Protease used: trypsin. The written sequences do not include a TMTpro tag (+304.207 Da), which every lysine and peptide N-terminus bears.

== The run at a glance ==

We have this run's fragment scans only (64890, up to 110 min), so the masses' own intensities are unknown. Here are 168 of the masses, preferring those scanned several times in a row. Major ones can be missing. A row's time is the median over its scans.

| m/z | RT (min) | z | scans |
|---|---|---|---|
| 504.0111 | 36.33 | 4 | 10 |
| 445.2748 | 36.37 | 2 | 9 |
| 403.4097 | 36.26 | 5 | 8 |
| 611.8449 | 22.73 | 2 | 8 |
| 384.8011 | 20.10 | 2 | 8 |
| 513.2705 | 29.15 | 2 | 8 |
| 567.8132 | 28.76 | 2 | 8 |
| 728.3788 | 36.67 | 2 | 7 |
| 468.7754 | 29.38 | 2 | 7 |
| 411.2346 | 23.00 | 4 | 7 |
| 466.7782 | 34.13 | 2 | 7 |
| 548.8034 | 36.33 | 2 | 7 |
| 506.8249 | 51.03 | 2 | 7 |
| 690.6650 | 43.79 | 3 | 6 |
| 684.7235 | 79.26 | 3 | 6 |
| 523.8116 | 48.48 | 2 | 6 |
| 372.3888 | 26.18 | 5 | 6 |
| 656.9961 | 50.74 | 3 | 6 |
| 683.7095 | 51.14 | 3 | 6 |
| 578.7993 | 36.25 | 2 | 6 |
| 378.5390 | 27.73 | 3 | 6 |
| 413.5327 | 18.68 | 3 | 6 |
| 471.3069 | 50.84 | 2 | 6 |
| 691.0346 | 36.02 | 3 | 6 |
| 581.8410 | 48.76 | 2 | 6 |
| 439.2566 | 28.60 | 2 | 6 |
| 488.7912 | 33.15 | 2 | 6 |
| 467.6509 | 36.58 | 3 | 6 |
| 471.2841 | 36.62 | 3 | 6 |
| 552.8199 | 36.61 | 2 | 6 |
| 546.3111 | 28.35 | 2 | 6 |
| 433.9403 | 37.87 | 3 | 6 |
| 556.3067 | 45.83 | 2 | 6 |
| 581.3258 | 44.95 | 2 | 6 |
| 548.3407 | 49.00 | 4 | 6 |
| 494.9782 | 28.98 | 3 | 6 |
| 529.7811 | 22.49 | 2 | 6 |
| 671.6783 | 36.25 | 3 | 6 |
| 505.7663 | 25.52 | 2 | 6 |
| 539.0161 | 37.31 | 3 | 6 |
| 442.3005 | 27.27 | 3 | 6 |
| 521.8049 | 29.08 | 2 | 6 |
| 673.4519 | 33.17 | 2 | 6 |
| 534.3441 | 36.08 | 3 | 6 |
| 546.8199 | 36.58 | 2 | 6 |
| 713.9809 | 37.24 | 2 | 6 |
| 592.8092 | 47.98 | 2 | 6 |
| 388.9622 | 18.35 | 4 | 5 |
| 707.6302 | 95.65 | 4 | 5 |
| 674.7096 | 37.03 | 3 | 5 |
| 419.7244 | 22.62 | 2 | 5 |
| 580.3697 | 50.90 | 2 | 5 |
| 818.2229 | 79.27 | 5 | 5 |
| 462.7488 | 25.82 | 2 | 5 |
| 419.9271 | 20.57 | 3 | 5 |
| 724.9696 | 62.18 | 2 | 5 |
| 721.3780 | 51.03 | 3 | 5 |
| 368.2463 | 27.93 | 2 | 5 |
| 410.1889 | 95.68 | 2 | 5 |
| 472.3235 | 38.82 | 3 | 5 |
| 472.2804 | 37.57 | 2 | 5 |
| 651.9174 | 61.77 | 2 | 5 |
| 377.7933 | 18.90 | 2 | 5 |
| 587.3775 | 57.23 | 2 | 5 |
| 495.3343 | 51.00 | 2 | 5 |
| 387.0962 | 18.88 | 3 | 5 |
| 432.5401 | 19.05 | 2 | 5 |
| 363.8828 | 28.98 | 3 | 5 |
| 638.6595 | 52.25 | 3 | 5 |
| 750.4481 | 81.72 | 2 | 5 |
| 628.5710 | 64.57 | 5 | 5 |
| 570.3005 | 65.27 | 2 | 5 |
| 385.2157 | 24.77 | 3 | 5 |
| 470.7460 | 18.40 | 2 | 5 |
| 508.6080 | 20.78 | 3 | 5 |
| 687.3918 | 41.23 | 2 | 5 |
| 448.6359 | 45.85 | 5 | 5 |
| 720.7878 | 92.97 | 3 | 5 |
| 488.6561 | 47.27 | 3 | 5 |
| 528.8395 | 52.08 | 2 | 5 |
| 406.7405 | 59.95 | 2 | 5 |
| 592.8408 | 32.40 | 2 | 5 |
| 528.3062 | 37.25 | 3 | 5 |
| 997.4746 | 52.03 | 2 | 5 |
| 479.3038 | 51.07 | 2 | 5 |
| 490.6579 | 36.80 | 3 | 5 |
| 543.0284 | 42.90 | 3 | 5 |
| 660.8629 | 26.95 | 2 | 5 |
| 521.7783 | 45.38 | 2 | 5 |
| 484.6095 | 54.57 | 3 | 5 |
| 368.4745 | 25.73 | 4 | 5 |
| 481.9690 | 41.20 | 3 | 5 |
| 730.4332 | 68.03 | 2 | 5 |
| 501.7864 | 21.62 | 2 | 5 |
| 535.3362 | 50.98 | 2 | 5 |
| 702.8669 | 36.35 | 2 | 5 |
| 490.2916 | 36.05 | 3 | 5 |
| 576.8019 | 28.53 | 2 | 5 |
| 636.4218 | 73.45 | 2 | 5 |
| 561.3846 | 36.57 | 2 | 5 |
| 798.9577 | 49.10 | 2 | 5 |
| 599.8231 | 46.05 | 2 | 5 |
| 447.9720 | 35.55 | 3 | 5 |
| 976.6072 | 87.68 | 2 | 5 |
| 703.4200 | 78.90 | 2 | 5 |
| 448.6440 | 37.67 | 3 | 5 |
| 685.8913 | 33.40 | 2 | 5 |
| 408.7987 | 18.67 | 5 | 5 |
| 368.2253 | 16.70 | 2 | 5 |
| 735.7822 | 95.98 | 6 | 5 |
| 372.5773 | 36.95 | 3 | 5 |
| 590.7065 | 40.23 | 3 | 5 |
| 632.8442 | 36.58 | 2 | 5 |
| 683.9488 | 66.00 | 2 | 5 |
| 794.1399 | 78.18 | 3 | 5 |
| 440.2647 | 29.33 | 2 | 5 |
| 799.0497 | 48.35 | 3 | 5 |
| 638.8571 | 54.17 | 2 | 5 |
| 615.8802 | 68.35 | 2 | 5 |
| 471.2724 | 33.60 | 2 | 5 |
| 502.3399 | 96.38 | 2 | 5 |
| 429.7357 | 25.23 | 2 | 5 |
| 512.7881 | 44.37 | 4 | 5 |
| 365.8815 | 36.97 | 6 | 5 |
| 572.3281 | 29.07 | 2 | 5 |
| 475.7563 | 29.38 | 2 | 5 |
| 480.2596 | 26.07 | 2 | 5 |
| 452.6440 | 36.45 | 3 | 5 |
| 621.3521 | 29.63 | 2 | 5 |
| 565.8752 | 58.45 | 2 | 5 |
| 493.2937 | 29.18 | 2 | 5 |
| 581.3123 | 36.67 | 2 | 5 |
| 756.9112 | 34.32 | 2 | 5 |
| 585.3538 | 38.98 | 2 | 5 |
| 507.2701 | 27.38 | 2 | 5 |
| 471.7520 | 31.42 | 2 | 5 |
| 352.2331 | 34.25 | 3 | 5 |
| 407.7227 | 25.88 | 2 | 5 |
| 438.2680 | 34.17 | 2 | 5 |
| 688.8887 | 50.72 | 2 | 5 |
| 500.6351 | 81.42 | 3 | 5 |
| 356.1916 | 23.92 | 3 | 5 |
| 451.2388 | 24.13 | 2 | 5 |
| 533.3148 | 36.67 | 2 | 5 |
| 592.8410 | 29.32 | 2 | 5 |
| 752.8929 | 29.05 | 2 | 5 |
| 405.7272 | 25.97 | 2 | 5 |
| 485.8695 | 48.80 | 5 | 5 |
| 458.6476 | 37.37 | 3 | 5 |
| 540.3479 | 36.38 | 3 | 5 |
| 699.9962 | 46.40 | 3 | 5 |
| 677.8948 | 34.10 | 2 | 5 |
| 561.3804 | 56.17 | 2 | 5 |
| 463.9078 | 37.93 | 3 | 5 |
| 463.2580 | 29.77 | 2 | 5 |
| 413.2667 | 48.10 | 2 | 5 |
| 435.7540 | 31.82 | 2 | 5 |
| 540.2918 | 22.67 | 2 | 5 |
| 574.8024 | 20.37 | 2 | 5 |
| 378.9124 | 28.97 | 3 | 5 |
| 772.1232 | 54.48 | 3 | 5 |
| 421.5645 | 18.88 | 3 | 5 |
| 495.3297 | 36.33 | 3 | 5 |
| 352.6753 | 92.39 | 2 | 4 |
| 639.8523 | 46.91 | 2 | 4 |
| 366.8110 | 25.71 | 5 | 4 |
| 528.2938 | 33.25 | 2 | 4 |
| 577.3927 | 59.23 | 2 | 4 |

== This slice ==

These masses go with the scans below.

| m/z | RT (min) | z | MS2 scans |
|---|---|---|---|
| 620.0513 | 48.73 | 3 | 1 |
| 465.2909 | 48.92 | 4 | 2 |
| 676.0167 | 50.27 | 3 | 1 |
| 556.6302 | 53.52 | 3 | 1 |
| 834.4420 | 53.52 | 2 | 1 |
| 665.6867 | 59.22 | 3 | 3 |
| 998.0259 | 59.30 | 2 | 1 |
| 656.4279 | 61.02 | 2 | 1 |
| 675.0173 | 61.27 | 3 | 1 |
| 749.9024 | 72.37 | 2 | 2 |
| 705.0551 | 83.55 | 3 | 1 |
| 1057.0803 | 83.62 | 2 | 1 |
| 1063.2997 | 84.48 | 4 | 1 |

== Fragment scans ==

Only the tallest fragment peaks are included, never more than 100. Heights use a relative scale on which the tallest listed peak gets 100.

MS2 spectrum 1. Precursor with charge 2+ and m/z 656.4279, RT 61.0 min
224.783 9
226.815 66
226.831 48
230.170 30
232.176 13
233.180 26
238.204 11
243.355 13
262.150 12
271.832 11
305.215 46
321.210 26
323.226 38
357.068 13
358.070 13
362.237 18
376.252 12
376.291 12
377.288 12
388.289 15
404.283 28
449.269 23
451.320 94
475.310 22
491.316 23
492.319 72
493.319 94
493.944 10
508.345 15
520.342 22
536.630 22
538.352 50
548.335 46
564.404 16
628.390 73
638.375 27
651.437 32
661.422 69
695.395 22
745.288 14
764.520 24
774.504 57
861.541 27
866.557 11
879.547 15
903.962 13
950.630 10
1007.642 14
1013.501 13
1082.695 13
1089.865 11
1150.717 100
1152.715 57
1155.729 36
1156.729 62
Assignments: 451.320 -> y1 | 661.422 -> b4 | 774.504 -> b5 | 538.352 -> y2 | 305.215 -> tag ion | 548.335 -> b3 | 651.437 -> y3 | 861.541 -> b6 | 764.520 -> y4 | 449.269 -> b2 | 520.342 -> a3 | 362.237 -> b1 | 950.630 -> y6
Best candidate: GSVLLSK (high, 99%)

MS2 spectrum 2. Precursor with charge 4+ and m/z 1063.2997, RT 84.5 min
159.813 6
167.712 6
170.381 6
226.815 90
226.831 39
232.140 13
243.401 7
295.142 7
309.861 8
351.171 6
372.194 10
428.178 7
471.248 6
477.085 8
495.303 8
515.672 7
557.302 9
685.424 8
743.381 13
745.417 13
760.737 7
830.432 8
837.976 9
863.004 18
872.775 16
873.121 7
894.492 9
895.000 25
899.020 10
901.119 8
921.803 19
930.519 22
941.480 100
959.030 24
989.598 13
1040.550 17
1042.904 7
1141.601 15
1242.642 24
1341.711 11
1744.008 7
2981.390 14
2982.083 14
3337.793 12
Assignments: 941.480 -> y8 | 895.000 -> b11 2+ | 1242.642 -> y11 | 959.030 -> b13 2+ | 930.519 -> b12 2+ | 1040.550 -> y9 | 1141.601 -> y10 | 743.381 -> y6 | 989.598 -> b3 | 232.140 -> y2 | 1341.711 -> y12 | 372.194 -> y6 2+ | 557.302 -> b2 | 837.976 -> b10 2+ | 495.303 -> b3 2+ | 685.424 -> b7 2+ | 295.142 -> FF internal | 471.248 -> y8 2+
Best candidate: HDKPGILSM(ox)ANAGPNTNGSQFFVTTVPTPWLDGR (fairly high, 90%)

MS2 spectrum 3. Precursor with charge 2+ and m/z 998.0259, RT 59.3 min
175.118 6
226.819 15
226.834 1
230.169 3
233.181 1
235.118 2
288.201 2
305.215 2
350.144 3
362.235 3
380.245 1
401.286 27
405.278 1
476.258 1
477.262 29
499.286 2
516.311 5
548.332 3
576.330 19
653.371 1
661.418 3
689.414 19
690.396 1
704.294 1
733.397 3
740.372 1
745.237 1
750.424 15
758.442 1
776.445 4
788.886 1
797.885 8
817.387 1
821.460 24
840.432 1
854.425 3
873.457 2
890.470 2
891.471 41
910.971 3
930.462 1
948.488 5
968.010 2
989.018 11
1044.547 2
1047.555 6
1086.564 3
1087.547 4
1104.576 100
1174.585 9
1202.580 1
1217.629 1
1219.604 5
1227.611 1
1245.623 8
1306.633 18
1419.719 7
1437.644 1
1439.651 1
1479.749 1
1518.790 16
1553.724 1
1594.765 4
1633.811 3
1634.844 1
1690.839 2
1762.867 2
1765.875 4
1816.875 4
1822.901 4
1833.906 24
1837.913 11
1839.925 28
Assignments: 1104.576 -> y10 | 891.471 -> b6 | 477.262 -> b2 | 401.286 -> y3 | 821.460 -> y7 | 689.414 -> b4 | 576.330 -> b3 | 1306.633 -> y12 | 1518.790 -> y14 | 750.424 -> y6 | 989.018 -> prec-H2O 2+ | 1174.585 -> b9 | 797.885 -> b13 2+ | 1245.623 -> b10 | 1419.719 -> y13 | 1047.555 -> y9 | 175.118 -> y1 | 1219.604 -> y11 | 516.311 -> y4 | 948.488 -> b7 | 1594.765 -> b13 | 1087.547 -> y10-NH3 | 776.445 -> b5 | 350.144 -> PHD internal | 362.235 -> b1 | 1086.564 -> y10-H2O | 661.418 -> a4 | 548.332 -> a3 | 854.425 -> b14 2+ | 1633.811 -> y15 | 733.397 -> y6-NH3 | 910.971 -> b15 2+ | 873.457 -> b6-H2O | 288.201 -> y2 | 305.215 -> tag ion | 235.118 -> PH internal | 499.286 -> y4-NH3 | 740.372 -> b12 2+ | 788.886 -> b13-H2O 2+ | 653.371 -> y5 | 758.442 -> b5-H2O | 1202.580 -> y11-NH3 | 1227.611 -> b10-H2O | 1479.749 -> b12 | 1217.629 -> a10
Best candidate: GDVISDGPEAPHDILR (high, 99%)

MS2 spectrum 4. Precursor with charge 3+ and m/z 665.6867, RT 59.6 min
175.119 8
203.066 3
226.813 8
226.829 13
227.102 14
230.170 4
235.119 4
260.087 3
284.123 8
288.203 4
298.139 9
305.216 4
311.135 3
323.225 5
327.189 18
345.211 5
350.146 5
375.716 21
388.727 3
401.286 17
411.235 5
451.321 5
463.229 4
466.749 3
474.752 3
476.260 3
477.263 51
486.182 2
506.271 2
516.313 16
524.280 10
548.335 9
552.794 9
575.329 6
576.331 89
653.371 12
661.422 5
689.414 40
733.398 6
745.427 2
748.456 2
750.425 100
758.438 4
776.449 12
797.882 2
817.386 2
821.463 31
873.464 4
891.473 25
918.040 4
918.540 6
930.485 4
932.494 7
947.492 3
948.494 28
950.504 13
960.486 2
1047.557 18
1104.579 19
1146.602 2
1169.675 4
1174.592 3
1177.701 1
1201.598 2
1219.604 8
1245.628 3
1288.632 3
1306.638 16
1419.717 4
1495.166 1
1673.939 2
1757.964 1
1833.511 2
Same neutral mass as scan 3, at another charge and at about the same time. Recurring here: scan 3's y5, y6, y7, y9, y10, y11, y12 and y13.
Assignments: 750.425 -> y6 | 576.331 -> b3 | 477.263 -> b2 | 689.414 -> b4 | 821.463 -> y7 | 948.494 -> b7 | 891.473 -> b6 | 375.716 -> y6 2+ | 1104.579 -> y10 | 327.189 -> y5 2+ | 1047.557 -> y9 | 401.286 -> y3 | 516.313 -> y4 | 1306.638 -> y12 | 227.102 -> PE internal | 950.504 -> y8 | 776.449 -> b5 | 653.371 -> y5 | 524.280 -> y9 2+ | 548.335 -> a3 | 298.139 -> PEA internal | 552.794 -> y10 2+ | 175.119 -> y1 | 1219.604 -> y11 | 284.123 -> GPE internal | 932.494 -> y8-H2O | 733.398 -> y6-NH3 | 411.235 -> y7 2+ | 661.422 -> a4 | 350.146 -> PHD internal | 288.203 -> y2 | 930.485 -> b7-H2O | 235.119 -> PH internal | 305.216 -> tag ion | 873.464 -> b6-H2O | 1419.717 -> y13 | 463.229 -> PHDI internal | 758.438 -> b5-H2O | 466.749 -> y8-H2O 2+ | 1288.632 -> y12-H2O | 260.087 -> SDG internal | 1174.592 -> b9 | 203.066 -> SD internal | 1245.628 -> b10 | 1146.602 -> a9 | 748.456 -> a5 | 797.882 -> b13 2+ | 1201.598 -> y11-H2O
Best candidate: GDVISDGPEAPHDILR (high, 99%)

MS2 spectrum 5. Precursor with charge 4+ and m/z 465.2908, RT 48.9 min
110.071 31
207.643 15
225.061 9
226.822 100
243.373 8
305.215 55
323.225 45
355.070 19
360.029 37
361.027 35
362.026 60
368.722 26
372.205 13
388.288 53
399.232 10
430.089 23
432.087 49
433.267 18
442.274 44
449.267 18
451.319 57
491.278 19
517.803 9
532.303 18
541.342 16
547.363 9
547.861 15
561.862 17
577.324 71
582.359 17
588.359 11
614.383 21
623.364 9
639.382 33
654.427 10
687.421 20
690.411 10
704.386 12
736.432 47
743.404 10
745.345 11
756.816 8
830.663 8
Assignments: 577.324 -> b3 | 451.319 -> y1 | 305.215 -> tag ion | 736.432 -> y4 | 639.382 -> y3 | 368.722 -> y4 2+ | 449.267 -> b2 | 561.862 -> b5 2+ | 582.359 -> y2 | 690.411 -> b4
Best candidate: SGQLKPGMK (high, 99%)

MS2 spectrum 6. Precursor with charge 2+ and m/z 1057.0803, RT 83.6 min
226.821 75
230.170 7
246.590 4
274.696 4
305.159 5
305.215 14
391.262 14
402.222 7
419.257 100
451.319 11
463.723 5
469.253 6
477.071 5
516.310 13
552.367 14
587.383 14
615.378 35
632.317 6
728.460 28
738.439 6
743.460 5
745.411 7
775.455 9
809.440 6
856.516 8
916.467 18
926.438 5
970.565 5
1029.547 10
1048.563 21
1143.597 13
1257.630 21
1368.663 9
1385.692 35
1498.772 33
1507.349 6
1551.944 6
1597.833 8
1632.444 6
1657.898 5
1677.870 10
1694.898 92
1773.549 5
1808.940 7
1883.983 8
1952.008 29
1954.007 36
Assignments: 419.257 -> b1 | 1694.898 -> y14 | 615.378 -> b3 | 1385.692 -> y11 | 1498.772 -> y12 | 728.460 -> b4 | 1048.563 -> prec-NH3 2+ | 1257.630 -> y10 | 916.467 -> y7 | 587.383 -> a3 | 305.215 -> tag ion | 391.262 -> a1 | 516.310 -> b2 | 1143.597 -> y9 | 1029.547 -> y8 | 1677.870 -> y14-NH3 | 1368.663 -> y11-NH3 | 1597.833 -> y13 | 856.516 -> b5 | 632.317 -> y4 | 469.253 -> y3 | 305.159 -> y2-NH3 | 970.565 -> b6
Best candidate: NPVIQNNLGQVYFFR (high, 99%)

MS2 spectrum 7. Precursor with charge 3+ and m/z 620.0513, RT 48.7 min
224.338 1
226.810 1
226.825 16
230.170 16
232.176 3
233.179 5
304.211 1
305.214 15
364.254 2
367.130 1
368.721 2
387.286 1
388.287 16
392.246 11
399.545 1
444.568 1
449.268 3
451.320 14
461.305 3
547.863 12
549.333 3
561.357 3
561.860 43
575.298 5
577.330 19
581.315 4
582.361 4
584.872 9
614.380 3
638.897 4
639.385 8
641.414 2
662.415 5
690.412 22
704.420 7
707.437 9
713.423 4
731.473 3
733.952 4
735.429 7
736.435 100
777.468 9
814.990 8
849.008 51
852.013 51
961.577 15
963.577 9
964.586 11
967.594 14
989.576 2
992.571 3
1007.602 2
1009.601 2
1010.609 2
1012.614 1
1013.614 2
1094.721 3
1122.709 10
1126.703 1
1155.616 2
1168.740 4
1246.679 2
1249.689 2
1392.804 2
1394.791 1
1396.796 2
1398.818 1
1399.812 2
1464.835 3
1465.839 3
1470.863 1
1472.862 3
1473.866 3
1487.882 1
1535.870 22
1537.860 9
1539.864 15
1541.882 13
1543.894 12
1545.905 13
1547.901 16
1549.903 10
Same neutral mass as scan 5, at another charge and at about the same time. Recurring here: scan 5's b3, b4, b5 2+, y1, y2, y3, y4 and y4 2+.
Assignments: 736.435 -> y4 | 561.860 -> b5 2+ | 690.412 -> b4 | 577.330 -> b3 | 305.214 -> tag ion | 451.320 -> y1 | 392.246 -> b1 | 1122.709 -> b5 | 584.872 -> y5 2+ | 639.385 -> y3 | 704.420 -> b8 2+ | 662.415 -> a4 | 1168.740 -> y5 | 582.361 -> y2 | 733.952 -> y8 2+ | 638.897 -> b7 2+ | 549.333 -> a3 | 731.473 -> GQLK internal | 614.380 -> prec-NH3 3+ | 449.268 -> b2 | 1094.721 -> a5 | 641.414 -> y6 2+ | 364.254 -> a1 | 368.721 -> y4 2+
Best candidate: SGQLKPGMK (high, 99%)

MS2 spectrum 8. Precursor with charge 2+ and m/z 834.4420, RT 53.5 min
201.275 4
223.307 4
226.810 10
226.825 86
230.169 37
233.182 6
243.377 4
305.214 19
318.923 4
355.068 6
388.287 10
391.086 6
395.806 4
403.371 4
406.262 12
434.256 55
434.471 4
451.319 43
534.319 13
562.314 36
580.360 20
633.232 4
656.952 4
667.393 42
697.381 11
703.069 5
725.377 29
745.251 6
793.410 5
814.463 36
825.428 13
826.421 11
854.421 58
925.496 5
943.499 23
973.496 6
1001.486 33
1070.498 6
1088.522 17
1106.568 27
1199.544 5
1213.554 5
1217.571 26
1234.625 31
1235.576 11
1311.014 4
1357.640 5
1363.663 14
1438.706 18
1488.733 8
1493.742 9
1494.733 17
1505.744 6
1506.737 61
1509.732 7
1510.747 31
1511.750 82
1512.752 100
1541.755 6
Assignments: 854.421 -> b4 | 434.256 -> b1 | 451.319 -> y1 | 667.393 -> y3 | 814.463 -> y4 | 562.314 -> b2 | 1001.486 -> b5 | 1234.625 -> y7 | 725.377 -> b3 | 1106.568 -> y6 | 1217.571 -> b7 | 943.499 -> y5 | 580.360 -> y2 | 305.214 -> tag ion | 1088.522 -> b6 | 534.319 -> a2 | 825.428 -> prec-H2O 2+ | 406.262 -> a1 | 697.381 -> a3 | 826.421 -> a4 | 973.496 -> a5 | 1199.544 -> b7-H2O | 925.496 -> y5-H2O
Best candidate: EQYEFSEK (high, 99%)

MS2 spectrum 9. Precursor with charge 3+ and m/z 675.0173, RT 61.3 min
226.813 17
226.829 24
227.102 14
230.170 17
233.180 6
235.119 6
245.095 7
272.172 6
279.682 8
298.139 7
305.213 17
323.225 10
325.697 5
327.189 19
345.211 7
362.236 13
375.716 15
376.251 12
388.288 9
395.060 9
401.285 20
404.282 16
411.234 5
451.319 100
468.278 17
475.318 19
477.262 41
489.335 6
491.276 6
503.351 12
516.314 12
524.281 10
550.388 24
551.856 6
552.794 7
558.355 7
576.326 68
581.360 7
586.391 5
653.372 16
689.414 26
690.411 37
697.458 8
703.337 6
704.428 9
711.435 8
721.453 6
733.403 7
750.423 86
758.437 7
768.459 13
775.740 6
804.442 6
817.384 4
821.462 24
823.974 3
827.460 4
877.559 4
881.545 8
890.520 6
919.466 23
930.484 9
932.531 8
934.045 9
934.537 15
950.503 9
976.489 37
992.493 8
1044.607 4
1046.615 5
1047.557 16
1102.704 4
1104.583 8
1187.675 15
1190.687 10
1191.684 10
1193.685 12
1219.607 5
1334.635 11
Against scan 4, this peptide measures about 27.99 Da heavier. Shared peaks include that scan's y7, y7 2+, y8, y9, y9 2+, y10, y10 2+ and y11. Moved by the same mass: that scan's b5 to 804.442, b6 to 919.466, b7 to 976.489, y12 to 1334.635.
Assignments: 750.423 -> y6 | 576.326 -> b3 | 477.262 -> b2 | 976.489 -> b7 | 689.414 -> b4 | 821.462 -> y7 | 919.466 -> b6 | 401.285 -> y3 | 327.189 -> y5 2+ | 305.213 -> tag ion | 653.372 -> y5 | 1047.557 -> y9 | 375.716 -> y6 2+ | 227.102 -> PE internal | 362.236 -> b1 | 516.314 -> y4 | 1334.635 -> y12 | 524.281 -> y9 2+ | 950.503 -> y8 | 1104.583 -> y10 | 298.139 -> PEA internal | 552.794 -> y10 2+ | 733.403 -> y6-NH3 | 235.119 -> PH internal | 804.442 -> b5 | 411.234 -> y7 2+ | 1219.607 -> y11
Best candidate: GDVIS(fo)DGPEAPHDILR (fairly high, 90%)

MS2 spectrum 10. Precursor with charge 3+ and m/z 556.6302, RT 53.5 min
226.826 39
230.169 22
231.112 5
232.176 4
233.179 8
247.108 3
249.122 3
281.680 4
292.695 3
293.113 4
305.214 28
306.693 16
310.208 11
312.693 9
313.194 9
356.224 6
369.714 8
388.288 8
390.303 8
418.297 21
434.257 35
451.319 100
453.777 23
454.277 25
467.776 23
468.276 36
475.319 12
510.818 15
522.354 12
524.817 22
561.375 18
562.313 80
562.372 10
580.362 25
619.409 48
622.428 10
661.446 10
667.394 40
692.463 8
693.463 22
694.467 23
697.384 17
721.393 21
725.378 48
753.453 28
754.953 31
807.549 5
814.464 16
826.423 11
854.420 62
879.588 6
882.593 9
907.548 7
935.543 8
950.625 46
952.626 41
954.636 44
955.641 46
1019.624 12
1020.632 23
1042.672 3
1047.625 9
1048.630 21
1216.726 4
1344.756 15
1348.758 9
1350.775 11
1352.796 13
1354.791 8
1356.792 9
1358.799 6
The same neutral mass as scan 8, in a different charge state and at about the same time. Shared peaks include that scan's b1, b2, b3, b4, y1, y2, y3 and y4.
Assignments: 451.319 -> y1 | 562.313 -> b2 | 854.420 -> b4 | 725.378 -> b3 | 667.394 -> y3 | 434.257 -> b1 | 305.214 -> tag ion | 580.362 -> y2 | 697.384 -> a3 | 814.464 -> y4 | 826.423 -> a4 | 281.680 -> y2-H2O 2+
Best candidate: EQYEFSEK (high, 99%)

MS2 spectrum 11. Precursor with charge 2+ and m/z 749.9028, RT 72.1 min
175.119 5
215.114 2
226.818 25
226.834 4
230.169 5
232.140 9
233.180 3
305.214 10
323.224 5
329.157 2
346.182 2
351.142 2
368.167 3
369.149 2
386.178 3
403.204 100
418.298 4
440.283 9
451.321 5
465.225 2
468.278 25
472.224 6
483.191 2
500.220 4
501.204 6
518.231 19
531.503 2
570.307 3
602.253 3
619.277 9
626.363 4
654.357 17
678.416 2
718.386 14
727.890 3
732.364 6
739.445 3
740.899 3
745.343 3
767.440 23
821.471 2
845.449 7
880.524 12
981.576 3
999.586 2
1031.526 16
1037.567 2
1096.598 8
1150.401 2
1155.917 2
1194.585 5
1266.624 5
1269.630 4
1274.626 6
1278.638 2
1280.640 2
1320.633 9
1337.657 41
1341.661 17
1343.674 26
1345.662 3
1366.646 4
Assignments: 468.278 -> b1 | 767.440 -> b3 | 654.357 -> b2 | 1031.526 -> y9 | 305.214 -> tag ion | 440.283 -> a1 | 845.449 -> y8 | 732.364 -> y7 | 175.119 -> y1 | 1194.585 -> b8-NH3 | 626.363 -> a2 | 740.899 -> prec-H2O 2+ | 739.445 -> a3
Best candidate: YWIDSGGQIR (low, 50%)

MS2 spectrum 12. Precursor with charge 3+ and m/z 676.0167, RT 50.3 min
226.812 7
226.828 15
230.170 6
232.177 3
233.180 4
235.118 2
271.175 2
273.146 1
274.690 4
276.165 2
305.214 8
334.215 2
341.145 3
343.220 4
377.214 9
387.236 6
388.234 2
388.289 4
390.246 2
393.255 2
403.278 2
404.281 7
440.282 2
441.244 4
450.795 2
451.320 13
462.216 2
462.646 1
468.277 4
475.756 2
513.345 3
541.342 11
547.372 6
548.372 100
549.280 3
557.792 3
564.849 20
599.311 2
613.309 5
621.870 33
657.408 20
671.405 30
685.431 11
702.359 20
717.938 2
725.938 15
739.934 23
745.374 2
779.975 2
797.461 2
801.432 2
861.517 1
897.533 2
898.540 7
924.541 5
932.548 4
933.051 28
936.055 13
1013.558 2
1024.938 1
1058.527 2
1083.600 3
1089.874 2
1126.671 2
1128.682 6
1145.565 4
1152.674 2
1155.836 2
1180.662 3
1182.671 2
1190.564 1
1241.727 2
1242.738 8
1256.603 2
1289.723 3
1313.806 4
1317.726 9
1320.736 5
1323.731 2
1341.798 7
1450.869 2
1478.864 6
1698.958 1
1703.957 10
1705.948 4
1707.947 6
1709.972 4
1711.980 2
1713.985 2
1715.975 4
Assignments: 702.359 -> y6 | 541.342 -> b2 | 377.214 -> b4 2+ | 305.214 -> tag ion | 404.281 -> b1 | 613.309 -> b8 2+ | 1145.565 -> y10 | 441.244 -> b5 2+ | 513.345 -> a2 | 549.280 -> b7 2+ | 271.175 -> b2 2+ | 1058.527 -> y9 | 1256.603 -> y11-NH3 | 801.432 -> y7 | 475.756 -> b6-H2O 2+
Best candidate: VHPDQSEQVPGMIER (fairly high, 85%)

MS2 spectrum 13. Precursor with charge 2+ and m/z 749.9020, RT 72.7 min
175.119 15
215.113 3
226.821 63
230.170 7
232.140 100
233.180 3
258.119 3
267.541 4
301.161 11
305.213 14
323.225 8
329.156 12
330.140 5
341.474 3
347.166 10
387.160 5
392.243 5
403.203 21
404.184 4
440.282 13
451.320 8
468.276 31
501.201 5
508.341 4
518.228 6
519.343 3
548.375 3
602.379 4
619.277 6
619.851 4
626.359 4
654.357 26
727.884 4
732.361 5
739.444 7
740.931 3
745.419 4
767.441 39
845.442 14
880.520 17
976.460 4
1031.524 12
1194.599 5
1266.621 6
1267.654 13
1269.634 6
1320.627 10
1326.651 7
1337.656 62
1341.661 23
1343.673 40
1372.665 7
Assignments: 767.441 -> b3 | 468.276 -> b1 | 654.357 -> b2 | 175.119 -> y1 | 305.213 -> tag ion | 845.442 -> y8 | 440.282 -> a1 | 1031.524 -> y9 | 739.444 -> a3 | 330.140 -> SGGQ internal | 732.361 -> y7 | 626.359 -> a2
Best candidate: YWIDSGGQIR (low, 55%)

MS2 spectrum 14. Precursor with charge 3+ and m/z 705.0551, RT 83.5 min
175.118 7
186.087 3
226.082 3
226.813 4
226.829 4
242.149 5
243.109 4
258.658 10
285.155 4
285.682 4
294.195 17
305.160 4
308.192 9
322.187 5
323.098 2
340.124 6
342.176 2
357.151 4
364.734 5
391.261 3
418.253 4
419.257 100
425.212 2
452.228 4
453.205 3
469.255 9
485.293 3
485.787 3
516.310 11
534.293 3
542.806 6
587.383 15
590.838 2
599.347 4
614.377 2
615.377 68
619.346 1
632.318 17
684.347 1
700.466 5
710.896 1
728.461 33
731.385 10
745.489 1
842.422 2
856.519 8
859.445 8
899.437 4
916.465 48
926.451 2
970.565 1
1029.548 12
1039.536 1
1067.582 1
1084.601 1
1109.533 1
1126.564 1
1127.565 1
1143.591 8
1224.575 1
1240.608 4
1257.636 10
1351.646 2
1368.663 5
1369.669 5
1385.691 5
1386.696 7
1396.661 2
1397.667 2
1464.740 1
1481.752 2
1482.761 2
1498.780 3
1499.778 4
Same neutral mass as scan 6, in a different charge state and at about the same time. Recurring here: scan 6's y3, y4, y7, y8, y9, y10, y11 and y12.
Assignments: 419.257 -> b1 | 615.377 -> b3 | 916.465 -> y7 | 728.461 -> b4 | 632.318 -> y4 | 587.383 -> a3 | 1029.548 -> y8 | 516.310 -> b2 | 1257.636 -> y10 | 731.385 -> y5 | 469.255 -> y3 | 859.445 -> y6 | 1143.591 -> y9 | 856.519 -> b5 | 175.118 -> y1 | 1386.696 -> y11 M+1 | 322.187 -> y2 | 1385.691 -> y11 | 700.466 -> a4 | 1369.669 -> y11-NH3 M+1 | 1368.663 -> y11-NH3 | 242.149 -> IQ internal | 452.228 -> y3-NH3 | 1240.608 -> y10-NH3 | 357.151 -> QNN internal | 305.160 -> y2-NH3 | 285.155 -> NLG internal | 243.109 -> QN internal | 899.437 -> y7-NH3 | 1499.778 -> y12 M+1 | 1498.780 -> y12 | 391.261 -> a1 | 186.087 -> GQ internal | 1482.761 -> y12-NH3 M+1 | 342.176 -> NNL internal | 1481.752 -> y12-NH3 | 842.422 -> y6-NH3 | 970.565 -> b6 | 1127.565 -> y9-NH3 M+1 | 1126.564 -> y9-NH3 | 1084.601 -> b7 | 1067.582 -> b7-NH3
Best candidate: NPVIQNNLGQVYFFR (high, 99%)

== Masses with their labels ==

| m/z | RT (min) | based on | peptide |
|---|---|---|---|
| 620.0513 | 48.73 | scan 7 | SGQLKPGMK |
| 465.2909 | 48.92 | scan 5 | SGQLKPGMK |
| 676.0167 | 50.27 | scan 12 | VHPDQSEQVPGMIER |
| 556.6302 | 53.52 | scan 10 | EQYEFSEK |
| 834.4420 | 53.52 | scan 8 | EQYEFSEK |
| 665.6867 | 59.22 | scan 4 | GDVISDGPEAPHDILR |
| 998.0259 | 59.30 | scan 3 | GDVISDGPEAPHDILR |
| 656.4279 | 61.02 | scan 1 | GSVLLSK |
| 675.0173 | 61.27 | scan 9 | GDVIS(fo)DGPEAPHDILR |
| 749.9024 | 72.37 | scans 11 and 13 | YWIDSGGQIR (uncertain) |
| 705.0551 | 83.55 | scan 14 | NPVIQNNLGQVYFFR |
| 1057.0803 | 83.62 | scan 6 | NPVIQNNLGQVYFFR |
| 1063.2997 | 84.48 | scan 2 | HDKPGILSM(ox)ANAGPNTNGSQFFVTTVPTPWLDGR |